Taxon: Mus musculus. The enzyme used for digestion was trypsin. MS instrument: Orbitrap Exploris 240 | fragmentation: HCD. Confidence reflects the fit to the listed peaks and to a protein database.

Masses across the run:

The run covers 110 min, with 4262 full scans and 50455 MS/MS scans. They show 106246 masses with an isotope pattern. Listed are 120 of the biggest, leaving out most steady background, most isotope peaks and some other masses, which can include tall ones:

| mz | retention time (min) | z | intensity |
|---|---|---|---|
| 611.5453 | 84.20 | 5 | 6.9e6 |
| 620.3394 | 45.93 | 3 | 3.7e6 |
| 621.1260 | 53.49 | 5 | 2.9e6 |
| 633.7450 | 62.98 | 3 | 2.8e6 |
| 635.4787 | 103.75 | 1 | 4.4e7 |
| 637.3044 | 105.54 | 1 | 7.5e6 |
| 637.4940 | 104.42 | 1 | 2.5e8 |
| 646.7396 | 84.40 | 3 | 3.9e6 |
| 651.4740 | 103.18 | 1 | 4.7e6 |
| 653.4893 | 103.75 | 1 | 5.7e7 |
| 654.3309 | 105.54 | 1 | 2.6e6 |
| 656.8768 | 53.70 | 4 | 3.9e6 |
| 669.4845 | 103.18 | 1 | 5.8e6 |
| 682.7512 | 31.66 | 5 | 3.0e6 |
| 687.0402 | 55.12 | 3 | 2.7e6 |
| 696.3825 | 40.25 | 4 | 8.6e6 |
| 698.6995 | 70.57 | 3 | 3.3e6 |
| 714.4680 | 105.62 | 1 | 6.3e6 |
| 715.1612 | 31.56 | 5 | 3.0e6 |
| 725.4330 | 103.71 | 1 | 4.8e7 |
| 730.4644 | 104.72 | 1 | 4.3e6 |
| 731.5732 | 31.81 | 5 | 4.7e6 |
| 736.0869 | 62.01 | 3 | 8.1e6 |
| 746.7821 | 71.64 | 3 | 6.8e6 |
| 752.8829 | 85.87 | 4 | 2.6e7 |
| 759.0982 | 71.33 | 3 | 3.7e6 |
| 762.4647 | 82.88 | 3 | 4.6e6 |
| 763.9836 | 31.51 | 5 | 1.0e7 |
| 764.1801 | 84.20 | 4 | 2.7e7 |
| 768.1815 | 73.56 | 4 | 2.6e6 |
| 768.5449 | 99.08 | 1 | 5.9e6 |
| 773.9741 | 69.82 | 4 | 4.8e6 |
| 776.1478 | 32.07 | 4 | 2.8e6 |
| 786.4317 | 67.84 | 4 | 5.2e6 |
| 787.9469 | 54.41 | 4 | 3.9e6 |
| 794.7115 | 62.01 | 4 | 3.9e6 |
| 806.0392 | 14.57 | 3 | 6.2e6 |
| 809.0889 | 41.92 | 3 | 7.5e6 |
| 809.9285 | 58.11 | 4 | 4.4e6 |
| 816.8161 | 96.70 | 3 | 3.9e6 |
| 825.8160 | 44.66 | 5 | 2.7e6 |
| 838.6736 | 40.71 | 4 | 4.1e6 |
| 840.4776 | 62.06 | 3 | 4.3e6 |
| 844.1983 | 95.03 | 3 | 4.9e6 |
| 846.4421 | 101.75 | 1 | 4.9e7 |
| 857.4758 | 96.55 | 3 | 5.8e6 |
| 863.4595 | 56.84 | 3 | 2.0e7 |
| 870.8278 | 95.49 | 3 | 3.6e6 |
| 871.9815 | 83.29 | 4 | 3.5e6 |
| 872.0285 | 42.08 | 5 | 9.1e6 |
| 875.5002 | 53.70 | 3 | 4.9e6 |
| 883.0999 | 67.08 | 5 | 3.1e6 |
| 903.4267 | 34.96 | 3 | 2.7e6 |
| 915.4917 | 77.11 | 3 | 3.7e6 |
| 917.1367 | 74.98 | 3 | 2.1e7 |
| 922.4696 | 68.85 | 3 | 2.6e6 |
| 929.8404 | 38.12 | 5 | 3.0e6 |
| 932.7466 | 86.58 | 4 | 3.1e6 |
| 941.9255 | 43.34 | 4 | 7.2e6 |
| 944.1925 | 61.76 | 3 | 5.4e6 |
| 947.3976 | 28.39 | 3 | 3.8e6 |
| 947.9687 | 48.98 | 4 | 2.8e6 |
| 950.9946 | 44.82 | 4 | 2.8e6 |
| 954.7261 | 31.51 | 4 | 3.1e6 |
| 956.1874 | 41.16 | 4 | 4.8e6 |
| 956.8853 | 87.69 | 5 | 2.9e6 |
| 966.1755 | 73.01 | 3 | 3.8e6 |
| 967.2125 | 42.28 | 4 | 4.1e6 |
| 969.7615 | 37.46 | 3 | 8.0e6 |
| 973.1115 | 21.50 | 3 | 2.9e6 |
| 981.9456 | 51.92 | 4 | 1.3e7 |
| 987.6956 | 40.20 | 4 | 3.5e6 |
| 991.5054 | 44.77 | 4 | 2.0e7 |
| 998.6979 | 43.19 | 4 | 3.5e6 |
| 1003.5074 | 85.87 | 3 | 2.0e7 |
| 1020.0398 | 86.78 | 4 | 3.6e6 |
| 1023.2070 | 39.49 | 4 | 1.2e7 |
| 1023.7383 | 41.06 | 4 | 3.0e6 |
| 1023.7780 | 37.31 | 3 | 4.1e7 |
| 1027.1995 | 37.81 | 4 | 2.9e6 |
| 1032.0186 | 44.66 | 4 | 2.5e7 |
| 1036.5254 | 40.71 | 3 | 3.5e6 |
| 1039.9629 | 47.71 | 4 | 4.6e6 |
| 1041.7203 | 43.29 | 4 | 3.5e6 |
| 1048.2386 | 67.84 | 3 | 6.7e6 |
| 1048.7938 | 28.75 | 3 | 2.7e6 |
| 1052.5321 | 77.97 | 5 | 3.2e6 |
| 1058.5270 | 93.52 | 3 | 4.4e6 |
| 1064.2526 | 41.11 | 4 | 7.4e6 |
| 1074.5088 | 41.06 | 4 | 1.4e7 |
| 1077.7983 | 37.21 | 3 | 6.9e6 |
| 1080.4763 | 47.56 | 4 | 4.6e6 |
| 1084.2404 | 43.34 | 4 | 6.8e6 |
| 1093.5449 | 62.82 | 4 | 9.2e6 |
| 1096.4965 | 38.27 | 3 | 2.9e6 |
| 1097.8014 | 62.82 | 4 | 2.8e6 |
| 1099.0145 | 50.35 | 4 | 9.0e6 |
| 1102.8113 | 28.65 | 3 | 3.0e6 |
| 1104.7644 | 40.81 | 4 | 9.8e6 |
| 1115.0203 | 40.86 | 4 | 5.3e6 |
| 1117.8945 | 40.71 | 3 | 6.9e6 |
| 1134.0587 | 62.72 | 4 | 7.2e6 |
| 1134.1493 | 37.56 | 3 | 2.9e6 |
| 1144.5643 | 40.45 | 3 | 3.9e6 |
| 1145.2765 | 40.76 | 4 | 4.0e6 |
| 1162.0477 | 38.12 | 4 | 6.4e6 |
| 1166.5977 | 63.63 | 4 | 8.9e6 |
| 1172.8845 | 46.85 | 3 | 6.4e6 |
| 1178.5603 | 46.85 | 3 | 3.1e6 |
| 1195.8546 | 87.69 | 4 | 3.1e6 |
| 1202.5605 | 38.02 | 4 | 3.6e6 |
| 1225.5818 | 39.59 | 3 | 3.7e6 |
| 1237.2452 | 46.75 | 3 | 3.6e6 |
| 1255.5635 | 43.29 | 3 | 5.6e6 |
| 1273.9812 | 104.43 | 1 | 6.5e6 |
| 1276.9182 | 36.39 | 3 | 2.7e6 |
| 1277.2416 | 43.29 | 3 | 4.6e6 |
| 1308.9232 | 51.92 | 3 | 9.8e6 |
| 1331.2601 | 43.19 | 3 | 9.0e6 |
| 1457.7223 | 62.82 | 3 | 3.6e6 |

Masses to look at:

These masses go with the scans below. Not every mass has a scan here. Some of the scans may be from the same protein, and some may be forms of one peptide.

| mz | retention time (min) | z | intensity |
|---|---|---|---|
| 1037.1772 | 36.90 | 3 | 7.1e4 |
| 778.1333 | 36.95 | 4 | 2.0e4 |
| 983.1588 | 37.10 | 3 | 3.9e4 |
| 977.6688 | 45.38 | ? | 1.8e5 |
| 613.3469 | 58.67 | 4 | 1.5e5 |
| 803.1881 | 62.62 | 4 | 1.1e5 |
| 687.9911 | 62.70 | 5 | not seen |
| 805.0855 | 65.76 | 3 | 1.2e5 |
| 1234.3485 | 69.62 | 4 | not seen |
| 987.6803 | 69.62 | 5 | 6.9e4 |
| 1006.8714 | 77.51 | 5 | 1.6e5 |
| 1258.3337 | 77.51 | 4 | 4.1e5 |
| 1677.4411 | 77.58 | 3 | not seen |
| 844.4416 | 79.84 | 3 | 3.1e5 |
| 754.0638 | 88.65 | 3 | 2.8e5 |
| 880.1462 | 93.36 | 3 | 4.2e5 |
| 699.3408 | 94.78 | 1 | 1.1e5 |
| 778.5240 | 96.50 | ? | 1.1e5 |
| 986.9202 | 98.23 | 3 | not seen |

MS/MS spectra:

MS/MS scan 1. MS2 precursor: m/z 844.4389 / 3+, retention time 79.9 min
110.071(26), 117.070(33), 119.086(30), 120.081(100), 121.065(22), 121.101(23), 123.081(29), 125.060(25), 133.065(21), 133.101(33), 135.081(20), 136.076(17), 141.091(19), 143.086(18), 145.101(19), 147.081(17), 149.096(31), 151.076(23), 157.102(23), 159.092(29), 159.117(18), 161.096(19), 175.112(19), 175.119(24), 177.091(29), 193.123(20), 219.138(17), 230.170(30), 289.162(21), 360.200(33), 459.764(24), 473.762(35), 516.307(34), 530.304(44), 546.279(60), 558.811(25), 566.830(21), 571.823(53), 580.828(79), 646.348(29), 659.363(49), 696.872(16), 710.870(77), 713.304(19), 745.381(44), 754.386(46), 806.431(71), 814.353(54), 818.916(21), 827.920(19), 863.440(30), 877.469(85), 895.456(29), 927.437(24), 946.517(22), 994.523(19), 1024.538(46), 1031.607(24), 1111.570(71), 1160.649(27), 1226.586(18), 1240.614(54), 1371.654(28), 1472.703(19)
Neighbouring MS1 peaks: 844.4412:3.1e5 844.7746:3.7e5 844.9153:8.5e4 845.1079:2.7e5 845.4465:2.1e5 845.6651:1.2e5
Peptide: [TMT6plex]-DRLSASSLTMESFAFLWAGGR
Confidence: confident
Assigned peaks: y1 175.12, y3 289.16, y4 360.20, y5 546.28, y6 659.36, y7 806.43, y8 877.47, y9 1024.54, y10 1111.57, y11 1240.61, y12 1371.65, y13 1472.70, b7 946.52, b7²⁺ 473.76, b8²⁺ 530.30, b9 1160.65, b9²⁺ 580.83, b10²⁺ 646.35, b11²⁺ 710.87, b12²⁺ 754.39, b13²⁺ 827.92, b14²⁺ 863.44, b9-H2O²⁺ 571.82, b12-H2O²⁺ 745.38, b13-H2O²⁺ 818.92, Imm-F 120.08, Imm-W 159.09, cleaved tag 230.17

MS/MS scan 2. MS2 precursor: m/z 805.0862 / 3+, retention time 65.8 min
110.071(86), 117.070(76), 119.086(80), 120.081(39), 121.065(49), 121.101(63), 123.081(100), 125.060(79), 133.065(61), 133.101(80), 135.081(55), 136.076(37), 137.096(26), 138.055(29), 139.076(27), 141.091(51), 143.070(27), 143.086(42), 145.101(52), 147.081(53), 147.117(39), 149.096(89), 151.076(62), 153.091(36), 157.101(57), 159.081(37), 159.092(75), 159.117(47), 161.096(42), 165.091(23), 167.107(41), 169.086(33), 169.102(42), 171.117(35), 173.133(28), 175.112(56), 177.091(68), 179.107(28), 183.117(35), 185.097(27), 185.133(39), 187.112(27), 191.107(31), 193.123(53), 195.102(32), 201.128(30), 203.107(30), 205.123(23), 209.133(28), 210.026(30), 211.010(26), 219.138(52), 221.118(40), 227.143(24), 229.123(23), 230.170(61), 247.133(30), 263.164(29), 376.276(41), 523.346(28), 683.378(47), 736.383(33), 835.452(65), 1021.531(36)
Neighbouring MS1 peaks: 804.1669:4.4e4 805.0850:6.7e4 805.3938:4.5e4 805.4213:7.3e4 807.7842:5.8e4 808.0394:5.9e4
Peptide: [TMT6plex]-GQSFSVWIIC[Carbamidomethyl]EGHC[Carbamidomethyl]FK[TMT6plex]
Confidence: fairly confident
Assigned peaks: y1 376.28, y2 523.35, y3 683.38, b5 736.38, b6 835.45, b7 1021.53, Imm-H 110.07, Imm-F 120.08, Imm-W 159.09, cleaved tag 230.17

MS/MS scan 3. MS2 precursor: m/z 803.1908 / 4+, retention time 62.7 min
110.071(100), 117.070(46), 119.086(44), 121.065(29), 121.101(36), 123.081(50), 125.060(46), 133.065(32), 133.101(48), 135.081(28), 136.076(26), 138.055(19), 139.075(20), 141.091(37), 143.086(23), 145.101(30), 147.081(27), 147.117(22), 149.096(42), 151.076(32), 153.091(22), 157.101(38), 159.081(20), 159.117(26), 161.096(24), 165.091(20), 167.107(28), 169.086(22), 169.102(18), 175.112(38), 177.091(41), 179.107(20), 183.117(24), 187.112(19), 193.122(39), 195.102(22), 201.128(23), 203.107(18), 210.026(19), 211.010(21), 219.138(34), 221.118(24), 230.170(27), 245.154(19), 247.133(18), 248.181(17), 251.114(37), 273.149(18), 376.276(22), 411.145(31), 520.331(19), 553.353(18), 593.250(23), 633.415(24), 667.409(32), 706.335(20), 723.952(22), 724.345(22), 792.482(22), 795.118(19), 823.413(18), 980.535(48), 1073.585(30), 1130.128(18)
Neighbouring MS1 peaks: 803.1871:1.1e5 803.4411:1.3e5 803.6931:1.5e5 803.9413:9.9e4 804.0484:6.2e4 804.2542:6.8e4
Peptide: [Acetyl]-AHC[Carbamidomethyl]VTLVQLSVSC[Carbamidomethyl]EHLIDK[TMT6plex]DIGSK[TMT6plex]
Confidence: confident
Assigned peaks: y1 376.28, y3 520.33, y4 633.42, y6²⁺ 553.35, y8²⁺ 667.41, y9²⁺ 723.95, y10²⁺ 792.48, y13²⁺ 980.54, y15²⁺ 1073.59, y16²⁺ 1130.13, b2 251.11, b3 411.15, b6 724.35, b7 823.41, b5-H2O 593.25, b6-H2O 706.34, Imm-H 110.07, cleaved tag 230.17

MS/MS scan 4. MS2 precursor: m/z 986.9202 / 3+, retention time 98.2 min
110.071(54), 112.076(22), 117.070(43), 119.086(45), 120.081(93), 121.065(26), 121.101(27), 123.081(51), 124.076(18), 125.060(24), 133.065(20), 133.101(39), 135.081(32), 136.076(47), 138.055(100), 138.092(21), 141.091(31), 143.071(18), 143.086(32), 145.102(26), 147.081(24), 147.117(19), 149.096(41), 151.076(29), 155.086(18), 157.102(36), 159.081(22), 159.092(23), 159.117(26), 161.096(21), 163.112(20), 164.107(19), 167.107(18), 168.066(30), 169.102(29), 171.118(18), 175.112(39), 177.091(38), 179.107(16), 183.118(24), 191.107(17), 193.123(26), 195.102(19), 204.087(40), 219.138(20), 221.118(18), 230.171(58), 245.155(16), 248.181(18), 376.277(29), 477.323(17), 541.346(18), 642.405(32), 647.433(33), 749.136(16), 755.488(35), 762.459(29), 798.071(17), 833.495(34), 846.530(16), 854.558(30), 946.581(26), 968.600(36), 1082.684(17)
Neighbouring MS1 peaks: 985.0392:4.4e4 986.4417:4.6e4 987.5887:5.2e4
Peptide: [TMT6plex]-VEAILVNIFGGIVNC[Carbamidomethyl]AIIAN[Deamidated]GITK[TMT6plex]
Confidence: fairly confident
Assigned peaks: y1 376.28, y2 477.32, y4 647.43, y5 762.46, y6 833.50, y7 946.58, b4 642.41, b5 755.49, b6 854.56, b7 968.60, Imm-F 120.08, cleaved tag 230.17

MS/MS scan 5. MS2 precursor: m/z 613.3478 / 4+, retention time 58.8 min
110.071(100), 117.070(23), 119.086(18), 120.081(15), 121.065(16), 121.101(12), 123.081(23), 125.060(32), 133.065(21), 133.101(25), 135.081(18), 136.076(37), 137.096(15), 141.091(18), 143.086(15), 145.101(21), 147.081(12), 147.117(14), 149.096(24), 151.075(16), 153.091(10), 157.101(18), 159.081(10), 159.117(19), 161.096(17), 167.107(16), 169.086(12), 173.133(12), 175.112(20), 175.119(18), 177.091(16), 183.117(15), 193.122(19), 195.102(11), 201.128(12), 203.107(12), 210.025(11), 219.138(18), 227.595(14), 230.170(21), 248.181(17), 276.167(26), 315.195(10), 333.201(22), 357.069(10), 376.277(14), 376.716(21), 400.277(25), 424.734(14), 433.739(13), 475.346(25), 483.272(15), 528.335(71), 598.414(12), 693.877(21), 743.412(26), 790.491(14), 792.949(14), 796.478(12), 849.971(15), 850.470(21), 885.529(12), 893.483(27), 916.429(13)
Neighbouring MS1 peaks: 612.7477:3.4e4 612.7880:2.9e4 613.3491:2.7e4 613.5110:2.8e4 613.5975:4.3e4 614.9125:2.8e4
Peptide: [TMT6plex]-AVQHSNVVINLIGREWETR
Confidence: confident
Assigned peaks: y1 175.12, y2 276.17, y3²⁺ 203.11, y11²⁺ 693.88, y12²⁺ 743.41, y13²⁺ 792.95, y14²⁺ 849.97, y15²⁺ 893.48, b2 400.28, b3 528.34, b4²⁺ 333.20, b5²⁺ 376.72, b6²⁺ 433.74, b7²⁺ 483.27, y7-NH3 916.43, b6-H2O²⁺ 424.73, Imm-H 110.07, cleaved tag 230.17, y14²⁺ iso1 850.47

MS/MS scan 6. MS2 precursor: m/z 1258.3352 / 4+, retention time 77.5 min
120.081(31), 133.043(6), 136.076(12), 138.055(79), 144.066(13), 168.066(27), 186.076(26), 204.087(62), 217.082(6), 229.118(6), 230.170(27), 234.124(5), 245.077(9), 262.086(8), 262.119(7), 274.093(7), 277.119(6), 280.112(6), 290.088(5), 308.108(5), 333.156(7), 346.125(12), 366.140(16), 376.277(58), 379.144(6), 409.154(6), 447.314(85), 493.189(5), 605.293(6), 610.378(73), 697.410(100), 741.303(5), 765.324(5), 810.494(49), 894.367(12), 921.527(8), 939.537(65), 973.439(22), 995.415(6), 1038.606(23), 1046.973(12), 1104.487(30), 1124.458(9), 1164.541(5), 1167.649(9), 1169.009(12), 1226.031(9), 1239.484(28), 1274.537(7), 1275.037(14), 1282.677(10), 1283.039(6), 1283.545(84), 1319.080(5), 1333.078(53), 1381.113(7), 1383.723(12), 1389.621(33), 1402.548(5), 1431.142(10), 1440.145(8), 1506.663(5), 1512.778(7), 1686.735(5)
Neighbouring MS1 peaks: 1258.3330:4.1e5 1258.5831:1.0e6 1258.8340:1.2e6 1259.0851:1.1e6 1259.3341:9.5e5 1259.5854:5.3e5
Peptide: [TMT6plex]-TC[Carbamidomethyl]NC[Carbamidomethyl]ETEDYGEK[TMT6plex]FDENDVITC[Carbamidomethyl]FANFETDEVELSYAK[TMT6plex]
Confidence: confident
Assigned peaks: y1 376.28, y2 447.31, y3 610.38, y4 697.41, y5 810.49, y6 939.54, y7 1038.61, y8 1167.65, y9 1282.68, y10 1383.72, y11 1512.78, b3 605.29, b4 765.32, b5 894.37, b6 995.42, b7 1124.46, b8 1239.48, b9 1402.55, b12²⁺ 973.44, b13²⁺ 1046.97, b14²⁺ 1104.49, b15²⁺ 1169.01, b16²⁺ 1226.03, b17²⁺ 1283.55, b18²⁺ 1333.08, b19²⁺ 1389.62, b20²⁺ 1440.15, y6-H2O 921.53, b17-H2O²⁺ 1274.54, b17-NH3²⁺ 1275.04, b19-NH3²⁺ 1381.11, b20-H2O²⁺ 1431.14, int. TD 217.08, int. EV 229.12, int. NF-CO 234.12, int. ED 245.08, int. TC[Carbamidomethyl] 262.09, int. NF 262.12, int. FE 277.12, int. C[Carbamidomethyl]F-CO 280.11, int. C[Carbamidomethyl]F 308.11, int. FAN 333.16, int. TED 346.13, int. C[Carbamidomethyl]FA 379.14, int. TC[Carbamidomethyl]F 409.15, int. C[Carbamidomethyl]FAN 493.19, Imm-F 120.08, Imm-C(cam) 133.04, Imm-Y 136.08, cleaved tag 230.17

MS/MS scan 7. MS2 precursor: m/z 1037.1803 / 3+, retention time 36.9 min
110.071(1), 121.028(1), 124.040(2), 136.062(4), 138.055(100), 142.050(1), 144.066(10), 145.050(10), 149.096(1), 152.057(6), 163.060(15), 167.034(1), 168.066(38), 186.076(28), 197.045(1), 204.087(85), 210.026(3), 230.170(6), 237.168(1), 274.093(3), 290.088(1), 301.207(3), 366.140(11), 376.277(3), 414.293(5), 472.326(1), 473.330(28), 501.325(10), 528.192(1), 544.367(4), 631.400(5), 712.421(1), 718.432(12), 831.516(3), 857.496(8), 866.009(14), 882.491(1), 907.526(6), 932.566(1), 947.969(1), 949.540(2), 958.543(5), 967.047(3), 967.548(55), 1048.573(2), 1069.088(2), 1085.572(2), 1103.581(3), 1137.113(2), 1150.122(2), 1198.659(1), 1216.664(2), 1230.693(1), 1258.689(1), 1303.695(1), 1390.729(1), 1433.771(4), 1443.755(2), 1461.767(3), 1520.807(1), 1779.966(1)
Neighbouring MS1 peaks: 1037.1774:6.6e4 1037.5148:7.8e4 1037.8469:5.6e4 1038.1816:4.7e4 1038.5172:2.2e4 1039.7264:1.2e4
Peptide: [TMT6plex]-ALSPNSTISSAPK[TMT6plex] carrying about 1379 Da of N-glycan of unsettled composition
Confidence: fairly confident
Assigned peaks: y1 376.28, y2 473.33, y2²⁺ 237.17, y3 544.37, y4 631.40, y5 718.43, y6 831.52, y7 932.57, y10 1230.69, b1 301.21, b2 414.29, b3 501.33, b5 712.42, b11 1258.69, b7-H2O 882.49, HexNAc fragment 138.06, HexNAc fragment 144.07, HexNAc-2H2O 168.07, HexNAc-H2O 186.08, HexNAc 204.09, HexHexNAc 366.14, Hex2HexNAc 528.19, Y0²⁺ 866.01, Y1²⁺ 967.55, Y2²⁺ 1069.09, Y3²⁺ 1150.12, cleaved tag 230.17

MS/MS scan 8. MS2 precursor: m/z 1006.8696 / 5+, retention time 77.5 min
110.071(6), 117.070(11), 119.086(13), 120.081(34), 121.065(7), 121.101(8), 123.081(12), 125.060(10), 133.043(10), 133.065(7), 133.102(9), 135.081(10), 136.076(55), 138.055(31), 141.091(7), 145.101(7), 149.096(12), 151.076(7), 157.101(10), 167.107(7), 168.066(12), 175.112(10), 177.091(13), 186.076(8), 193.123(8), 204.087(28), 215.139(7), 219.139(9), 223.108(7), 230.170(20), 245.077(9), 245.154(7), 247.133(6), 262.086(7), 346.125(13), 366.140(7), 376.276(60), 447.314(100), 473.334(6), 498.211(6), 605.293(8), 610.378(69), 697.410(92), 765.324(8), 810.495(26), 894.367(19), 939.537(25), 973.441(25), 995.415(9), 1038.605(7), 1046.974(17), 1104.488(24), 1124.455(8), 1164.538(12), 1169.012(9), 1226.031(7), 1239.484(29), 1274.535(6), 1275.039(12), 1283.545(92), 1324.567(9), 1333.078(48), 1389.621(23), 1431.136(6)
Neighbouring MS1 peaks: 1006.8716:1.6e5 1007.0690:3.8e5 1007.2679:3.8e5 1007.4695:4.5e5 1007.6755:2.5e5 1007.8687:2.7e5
The same neutral mass as scan 6, at another charge and at about the same time. Recurring here: scan 6's b19²⁺, y1, y2, y3, y4, y5, y6 and y7.
Peptide: [TMT6plex]-TC[Carbamidomethyl]NC[Carbamidomethyl]ETEDYGEK[TMT6plex]FDENDVITC[Carbamidomethyl]FANFETDEVELSYAK[TMT6plex]
Confidence: confident
Assigned peaks: y1 376.28, y2 447.31, y3 610.38, y4 697.41, y5 810.50, y6 939.54, y7 1038.61, b3 605.29, b4 765.32, b5 894.37, b6 995.42, b7 1124.46, b8 1239.48, b12²⁺ 973.44, b13²⁺ 1046.97, b14²⁺ 1104.49, b15²⁺ 1169.01, b16²⁺ 1226.03, b17²⁺ 1283.55, b18²⁺ 1333.08, b19²⁺ 1389.62, b17-H2O²⁺ 1274.54, b17-NH3²⁺ 1275.04, b18-NH3²⁺ 1324.57, b20-H2O²⁺ 1431.14, int. IT 215.14, int. ED 245.08, int. TC[Carbamidomethyl] 262.09, int. TED 346.13, Imm-F 120.08, Imm-C(cam) 133.04, Imm-Y 136.08, cleaved tag 230.17

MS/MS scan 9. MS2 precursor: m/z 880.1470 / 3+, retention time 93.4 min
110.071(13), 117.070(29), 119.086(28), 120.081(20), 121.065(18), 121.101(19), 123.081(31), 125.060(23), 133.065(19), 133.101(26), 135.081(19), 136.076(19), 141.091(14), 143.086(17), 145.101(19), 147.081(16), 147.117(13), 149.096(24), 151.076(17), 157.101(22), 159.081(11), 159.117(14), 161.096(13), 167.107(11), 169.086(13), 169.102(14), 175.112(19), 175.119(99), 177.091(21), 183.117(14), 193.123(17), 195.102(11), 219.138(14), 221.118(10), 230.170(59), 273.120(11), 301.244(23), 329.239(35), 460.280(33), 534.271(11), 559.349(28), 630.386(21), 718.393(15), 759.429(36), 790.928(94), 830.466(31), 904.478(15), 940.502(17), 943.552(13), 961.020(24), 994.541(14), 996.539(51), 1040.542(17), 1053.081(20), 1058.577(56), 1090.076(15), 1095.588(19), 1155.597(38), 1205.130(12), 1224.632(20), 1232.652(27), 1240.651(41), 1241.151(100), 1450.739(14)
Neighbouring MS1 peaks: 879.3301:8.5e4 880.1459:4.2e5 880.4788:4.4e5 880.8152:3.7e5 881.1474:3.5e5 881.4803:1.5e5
Peptide: [TMT6plex]-VMVAEALDISRETYLAILMDR
Confidence: confident
Assigned peaks: y1 175.12, y4 534.27, y6 718.39, y8 994.54, y9 1095.59, y10 1224.63, y13²⁺ 790.93, y16²⁺ 940.50, y18²⁺ 1040.54, y19²⁺ 1090.08, y20²⁺ 1155.60, b1 329.24, b2 460.28, b3 559.35, b4 630.39, b5 759.43, b6 830.47, b7 943.55, b8 1058.58, b14²⁺ 904.48, b15²⁺ 961.02, b16²⁺ 996.54, b17²⁺ 1053.08, b20²⁺ 1232.65, y2-NH3 273.12, y12-NH3 1450.74, a1 301.24, Imm-Y 136.08, cleaved tag 230.17

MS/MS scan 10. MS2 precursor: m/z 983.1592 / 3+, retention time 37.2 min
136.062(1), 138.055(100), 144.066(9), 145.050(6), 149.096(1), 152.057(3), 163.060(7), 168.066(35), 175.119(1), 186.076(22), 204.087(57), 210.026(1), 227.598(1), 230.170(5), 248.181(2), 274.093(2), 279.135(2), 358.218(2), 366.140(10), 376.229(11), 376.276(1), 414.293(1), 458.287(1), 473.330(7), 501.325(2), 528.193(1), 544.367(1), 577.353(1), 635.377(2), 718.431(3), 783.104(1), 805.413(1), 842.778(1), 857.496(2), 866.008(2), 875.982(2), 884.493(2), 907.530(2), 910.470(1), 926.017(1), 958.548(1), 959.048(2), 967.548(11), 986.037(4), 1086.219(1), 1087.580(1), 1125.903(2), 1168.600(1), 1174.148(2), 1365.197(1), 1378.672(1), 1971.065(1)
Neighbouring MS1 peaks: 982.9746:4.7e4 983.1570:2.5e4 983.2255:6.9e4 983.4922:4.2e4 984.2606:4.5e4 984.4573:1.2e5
Peptide: [TMT6plex]-ALSPNSTISSAPK[TMT6plex] plus an N-glycan near 1216 Da; its composition is open
Confidence: fairly confident
Assigned peaks: y1 376.28, y2 473.33, y3 544.37, y5 718.43, b2 414.29, b3 501.33, HexNAc fragment 138.06, HexNAc fragment 144.07, HexNAc-2H2O 168.07, HexNAc-H2O 186.08, HexNAc 204.09, HexHexNAc 366.14, Hex2HexNAc 528.19, Y0²⁺ 866.01, Y1²⁺ 967.55, cleaved tag 230.17

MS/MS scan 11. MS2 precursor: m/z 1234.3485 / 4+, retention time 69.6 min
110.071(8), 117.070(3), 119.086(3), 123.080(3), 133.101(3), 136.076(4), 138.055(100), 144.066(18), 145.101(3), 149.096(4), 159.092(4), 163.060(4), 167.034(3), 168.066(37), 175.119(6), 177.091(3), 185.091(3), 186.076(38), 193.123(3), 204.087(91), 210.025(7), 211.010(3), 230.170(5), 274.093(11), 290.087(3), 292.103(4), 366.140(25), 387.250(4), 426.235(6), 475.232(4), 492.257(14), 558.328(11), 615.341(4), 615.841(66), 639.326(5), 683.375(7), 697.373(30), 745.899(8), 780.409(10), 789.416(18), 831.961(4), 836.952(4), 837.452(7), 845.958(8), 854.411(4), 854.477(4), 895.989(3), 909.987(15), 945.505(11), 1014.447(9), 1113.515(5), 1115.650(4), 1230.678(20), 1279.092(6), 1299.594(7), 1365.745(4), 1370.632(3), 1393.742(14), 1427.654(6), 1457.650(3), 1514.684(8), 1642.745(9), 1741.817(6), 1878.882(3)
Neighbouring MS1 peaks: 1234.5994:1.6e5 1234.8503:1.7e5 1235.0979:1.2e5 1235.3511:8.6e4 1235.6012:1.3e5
Peptide: [TMT6plex]-K[TMT6plex]GELNDDYPSLQAMGWDGTEVGSFHVQSGAWVC[Carbamidomethyl]SQFPGYR
Confidence: confident
Assigned peaks: y1 175.12, y4 492.26, y5 639.33, y7 854.41, y8 1014.45, y9 1113.52, y10 1299.59, y11 1370.63, y12 1427.65, y13 1514.68, y14 1642.75, y15 1741.82, y16 1878.88, y26²⁺ 1457.65, b3²⁺ 387.25, b6 1115.65, b6²⁺ 558.33, b7 1230.68, b7²⁺ 615.84, b8 1393.74, b8²⁺ 697.37, b9²⁺ 745.90, b10²⁺ 789.42, b11²⁺ 845.96, b12²⁺ 909.99, b13²⁺ 945.51, y4-NH3 475.23, b10-H2O²⁺ 780.41, b11-H2O²⁺ 836.95, a8 1365.75, int. PS 185.09, int. PSLQ 426.24, Imm-H 110.07, Imm-Y 136.08, Imm-W 159.09, cleaved tag 230.17, b11-H2O²⁺ iso1 837.45

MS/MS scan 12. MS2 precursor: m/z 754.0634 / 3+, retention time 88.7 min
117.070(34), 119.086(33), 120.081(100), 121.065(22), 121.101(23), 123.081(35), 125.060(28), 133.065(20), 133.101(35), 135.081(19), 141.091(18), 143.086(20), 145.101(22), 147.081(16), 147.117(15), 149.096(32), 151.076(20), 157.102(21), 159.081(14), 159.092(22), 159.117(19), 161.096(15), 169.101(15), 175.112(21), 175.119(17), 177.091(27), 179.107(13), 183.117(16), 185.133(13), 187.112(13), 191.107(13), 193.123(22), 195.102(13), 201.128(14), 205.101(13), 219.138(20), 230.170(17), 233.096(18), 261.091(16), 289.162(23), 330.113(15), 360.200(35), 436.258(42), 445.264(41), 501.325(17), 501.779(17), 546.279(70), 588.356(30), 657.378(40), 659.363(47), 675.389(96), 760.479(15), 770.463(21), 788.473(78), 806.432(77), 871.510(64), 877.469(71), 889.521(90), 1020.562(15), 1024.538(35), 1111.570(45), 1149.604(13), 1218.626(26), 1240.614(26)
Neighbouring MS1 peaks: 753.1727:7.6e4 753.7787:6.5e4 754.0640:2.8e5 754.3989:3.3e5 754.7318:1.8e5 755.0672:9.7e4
Relative to scan 1, this peptide measures about 271.13 Da lighter. Shared peaks include that scan's y4, y5, y6, y7, y8, y9, y10 and y11. Shifted by that mass: scan 1's b7 to 675.39 (b5 here), b9 to 889.52 (b7 here).
Peptide: [TMT6plex]-LSASSLTMESFAFLWAGGR
Confidence: confident
Assigned peaks: y1 175.12, y3 289.16, y4 360.20, y5 546.28, y6 659.36, y7 806.43, y8 877.47, y9 1024.54, y10 1111.57, y11 1240.61, b3 501.33, b4 588.36, b5 675.39, b6 788.47, b7 889.52, b8 1020.56, b9 1149.60, b5-H2O 657.38, b6-H2O 770.46, b7-H2O 871.51, b10-H2O 1218.63, a6 760.48, int. TM-CO 205.10, int. TM 233.10, int. ME 261.09, Imm-F 120.08, Imm-W 159.09, cleaved tag 230.17

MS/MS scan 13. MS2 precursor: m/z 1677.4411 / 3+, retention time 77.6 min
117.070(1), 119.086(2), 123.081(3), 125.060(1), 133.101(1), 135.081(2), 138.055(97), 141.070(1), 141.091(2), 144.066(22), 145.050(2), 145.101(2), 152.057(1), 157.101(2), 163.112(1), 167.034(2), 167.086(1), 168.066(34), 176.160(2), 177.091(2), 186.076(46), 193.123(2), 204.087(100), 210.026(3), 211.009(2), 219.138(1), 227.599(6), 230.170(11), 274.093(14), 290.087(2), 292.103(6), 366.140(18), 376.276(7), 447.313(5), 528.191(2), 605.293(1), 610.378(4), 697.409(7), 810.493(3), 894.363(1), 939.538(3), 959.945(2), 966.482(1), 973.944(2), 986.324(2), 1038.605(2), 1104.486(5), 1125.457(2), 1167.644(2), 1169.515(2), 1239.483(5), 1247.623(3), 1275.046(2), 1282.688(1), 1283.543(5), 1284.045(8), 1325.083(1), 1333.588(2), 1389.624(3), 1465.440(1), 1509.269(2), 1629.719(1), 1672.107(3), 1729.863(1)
Same neutral mass as scan 8, in a different charge state and at about the same time. Shared peaks include that scan's b19²⁺, y1, y2, y3, y4, y5, y6 and y7.
Peptide: [TMT6plex]-TC[Carbamidomethyl]NC[Carbamidomethyl]ETEDYGEK[TMT6plex]FDENDVITC[Carbamidomethyl]FANFETDEVELSYAK[TMT6plex]
Confidence: fairly confident
Assigned peaks: y1 376.28, y2 447.31, y3 610.38, y4 697.41, y5 810.49, y6 939.54, y7 1038.61, y8 1167.64, b3 605.29, b5 894.36, b8 1239.48, b14²⁺ 1104.49, b17²⁺ 1283.54, b19²⁺ 1389.62, cleaved tag 230.17, b17²⁺ iso1 1284.05

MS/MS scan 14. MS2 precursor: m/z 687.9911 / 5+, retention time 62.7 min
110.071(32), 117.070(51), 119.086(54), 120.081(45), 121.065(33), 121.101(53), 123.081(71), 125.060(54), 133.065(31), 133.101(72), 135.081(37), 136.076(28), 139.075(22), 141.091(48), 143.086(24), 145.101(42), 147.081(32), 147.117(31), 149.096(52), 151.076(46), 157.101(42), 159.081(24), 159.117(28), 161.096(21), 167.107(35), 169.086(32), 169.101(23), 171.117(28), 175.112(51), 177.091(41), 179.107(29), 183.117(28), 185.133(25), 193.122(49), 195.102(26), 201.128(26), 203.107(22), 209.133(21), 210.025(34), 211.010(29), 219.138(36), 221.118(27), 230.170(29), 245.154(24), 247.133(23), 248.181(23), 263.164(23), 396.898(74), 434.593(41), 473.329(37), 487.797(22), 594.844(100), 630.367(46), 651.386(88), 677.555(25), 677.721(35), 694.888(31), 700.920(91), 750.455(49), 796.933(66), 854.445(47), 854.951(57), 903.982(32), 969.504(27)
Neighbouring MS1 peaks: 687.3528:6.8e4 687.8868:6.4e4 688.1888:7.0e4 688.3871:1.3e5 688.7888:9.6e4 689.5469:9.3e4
Peptide: [TMT6plex]-K[TMT6plex]YSHVNLVVMVDGFEGEK[TMT6plex]GAVVAGSR
Confidence: fairly confident
Assigned peaks: y11²⁺ 630.37, y12²⁺ 694.89, y14²⁺ 796.93, y15²⁺ 854.45, y16²⁺ 903.98, y17²⁺ 969.50, b4²⁺ 487.80, Imm-H 110.07, Imm-F 120.08, Imm-Y 136.08, cleaved tag 230.17, y15²⁺ iso1 854.95

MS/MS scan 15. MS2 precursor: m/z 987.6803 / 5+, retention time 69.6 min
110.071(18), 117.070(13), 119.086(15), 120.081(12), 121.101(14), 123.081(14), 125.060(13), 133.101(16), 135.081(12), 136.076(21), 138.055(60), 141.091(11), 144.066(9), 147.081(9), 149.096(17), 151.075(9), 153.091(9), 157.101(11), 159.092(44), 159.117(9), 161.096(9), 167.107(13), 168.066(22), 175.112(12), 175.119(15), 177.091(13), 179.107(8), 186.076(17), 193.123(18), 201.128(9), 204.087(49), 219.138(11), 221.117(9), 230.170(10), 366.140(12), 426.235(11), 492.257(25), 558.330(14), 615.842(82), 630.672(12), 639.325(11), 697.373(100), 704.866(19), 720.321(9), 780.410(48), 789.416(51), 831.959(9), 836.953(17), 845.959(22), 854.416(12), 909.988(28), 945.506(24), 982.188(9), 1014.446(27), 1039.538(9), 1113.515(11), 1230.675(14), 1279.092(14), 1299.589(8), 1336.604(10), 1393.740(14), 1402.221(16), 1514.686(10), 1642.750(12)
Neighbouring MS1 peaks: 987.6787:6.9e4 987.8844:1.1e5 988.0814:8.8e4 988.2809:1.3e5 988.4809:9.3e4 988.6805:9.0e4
Same neutral mass as scan 11, at another charge and at about the same time. Shared peaks include that scan's y4, y5, y7, y8, y9, y10, y13 and y14.
Peptide: [TMT6plex]-K[TMT6plex]GELNDDYPSLQAMGWDGTEVGSFHVQSGAWVC[Carbamidomethyl]SQFPGYR
Confidence: fairly confident
Assigned peaks: y1 175.12, y4 492.26, y5 639.33, y7 854.42, y8 1014.45, y9 1113.52, y10 1299.59, y13 1514.69, y14 1642.75, b6²⁺ 558.33, b7 1230.68, b7²⁺ 615.84, b8 1393.74, b8²⁺ 697.37, b10²⁺ 789.42, b11²⁺ 845.96, b12²⁺ 909.99, b13²⁺ 945.51, b15²⁺ 1039.54, b10-H2O²⁺ 780.41, b11-H2O²⁺ 836.95, int. PSLQ 426.24, Imm-H 110.07, Imm-F 120.08, Imm-Y 136.08, Imm-W 159.09, cleaved tag 230.17

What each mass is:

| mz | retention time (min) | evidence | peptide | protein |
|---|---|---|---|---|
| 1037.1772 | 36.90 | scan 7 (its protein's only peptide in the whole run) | [TMT6plex]-ALSPNSTISSAPK[TMT6plex] carrying about 1379 Da of N-glycan of unsettled composition | Sun2 (rests on one peptide) |
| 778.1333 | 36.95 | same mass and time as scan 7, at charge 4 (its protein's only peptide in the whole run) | [TMT6plex]-ALSPNSTISSAPK[TMT6plex], glycosylated (about 1379 Da of glycan, composition uncertain) | Sun2 (rests on one peptide) |
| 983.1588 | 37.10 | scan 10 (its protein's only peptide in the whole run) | [TMT6plex]-ALSPNSTISSAPK[TMT6plex], glycosylated (about 1216 Da of glycan, composition uncertain) | Sun2 (rests on one peptide) |
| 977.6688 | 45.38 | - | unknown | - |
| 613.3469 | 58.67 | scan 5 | [TMT6plex]-AVQHSNVVINLIGREWETR | Ndufa9 |
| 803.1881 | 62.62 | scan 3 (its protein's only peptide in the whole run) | [Acetyl]-AHC[Carbamidomethyl]VTLVQLSVSC[Carbamidomethyl]EHLIDK[TMT6plex]DIGSK[TMT6plex] | Cpne1 (rests on one peptide) |
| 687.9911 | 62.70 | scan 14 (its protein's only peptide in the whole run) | [TMT6plex]-K[TMT6plex]YSHVNLVVMVDGFEGEK[TMT6plex]GAVVAGSR | Sars1 (rests on one peptide) |
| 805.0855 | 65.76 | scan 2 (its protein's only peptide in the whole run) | [TMT6plex]-GQSFSVWIIC[Carbamidomethyl]EGHC[Carbamidomethyl]FK[TMT6plex] | Lgals9 (rests on one peptide) |
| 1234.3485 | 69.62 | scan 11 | [TMT6plex]-K[TMT6plex]GELNDDYPSLQAMGWDGTEVGSFHVQSGAWVC[Carbamidomethyl]SQFPGYR | Cryba4 |
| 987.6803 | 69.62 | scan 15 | [TMT6plex]-K[TMT6plex]GELNDDYPSLQAMGWDGTEVGSFHVQSGAWVC[Carbamidomethyl]SQFPGYR | Cryba4 |
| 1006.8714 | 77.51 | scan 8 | [TMT6plex]-TC[Carbamidomethyl]NC[Carbamidomethyl]ETEDYGEK[TMT6plex]FDENDVITC[Carbamidomethyl]FANFETDEVELSYAK[TMT6plex] | Hnrnpu |
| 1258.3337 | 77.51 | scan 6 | [TMT6plex]-TC[Carbamidomethyl]NC[Carbamidomethyl]ETEDYGEK[TMT6plex]FDENDVITC[Carbamidomethyl]FANFETDEVELSYAK[TMT6plex] | Hnrnpu |
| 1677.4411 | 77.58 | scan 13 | [TMT6plex]-TC[Carbamidomethyl]NC[Carbamidomethyl]ETEDYGEK[TMT6plex]FDENDVITC[Carbamidomethyl]FANFETDEVELSYAK[TMT6plex] | Hnrnpu |
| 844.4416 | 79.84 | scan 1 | [TMT6plex]-DRLSASSLTMESFAFLWAGGR | Hnrnpu |
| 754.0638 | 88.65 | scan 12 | [TMT6plex]-LSASSLTMESFAFLWAGGR | Hnrnpu |
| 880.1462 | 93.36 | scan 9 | [TMT6plex]-VMVAEALDISRETYLAILMDR | Suclg2 |
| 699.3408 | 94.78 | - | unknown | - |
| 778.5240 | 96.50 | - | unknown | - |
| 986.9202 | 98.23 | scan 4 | [TMT6plex]-VEAILVNIFGGIVNC[Carbamidomethyl]AIIAN[Deamidated]GITK[TMT6plex] | Suclg2 |

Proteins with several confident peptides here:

- Scans 1, 6, 8, 12 and 13: 3 peptides of Heterogeneous nuclear ribonucleoprotein U (Hnrnpu, Q8VEK3). These scans cover residues 280-300 and 364-399 of its 800 residues.
- Scans 4 and 9: 2 peptides of Succinate--CoA ligase [GDP-forming] subunit beta, mitochondrial (Suclg2, Q9Z2I8). These scans cover residues 141-161 and 356-379 of its 433 residues.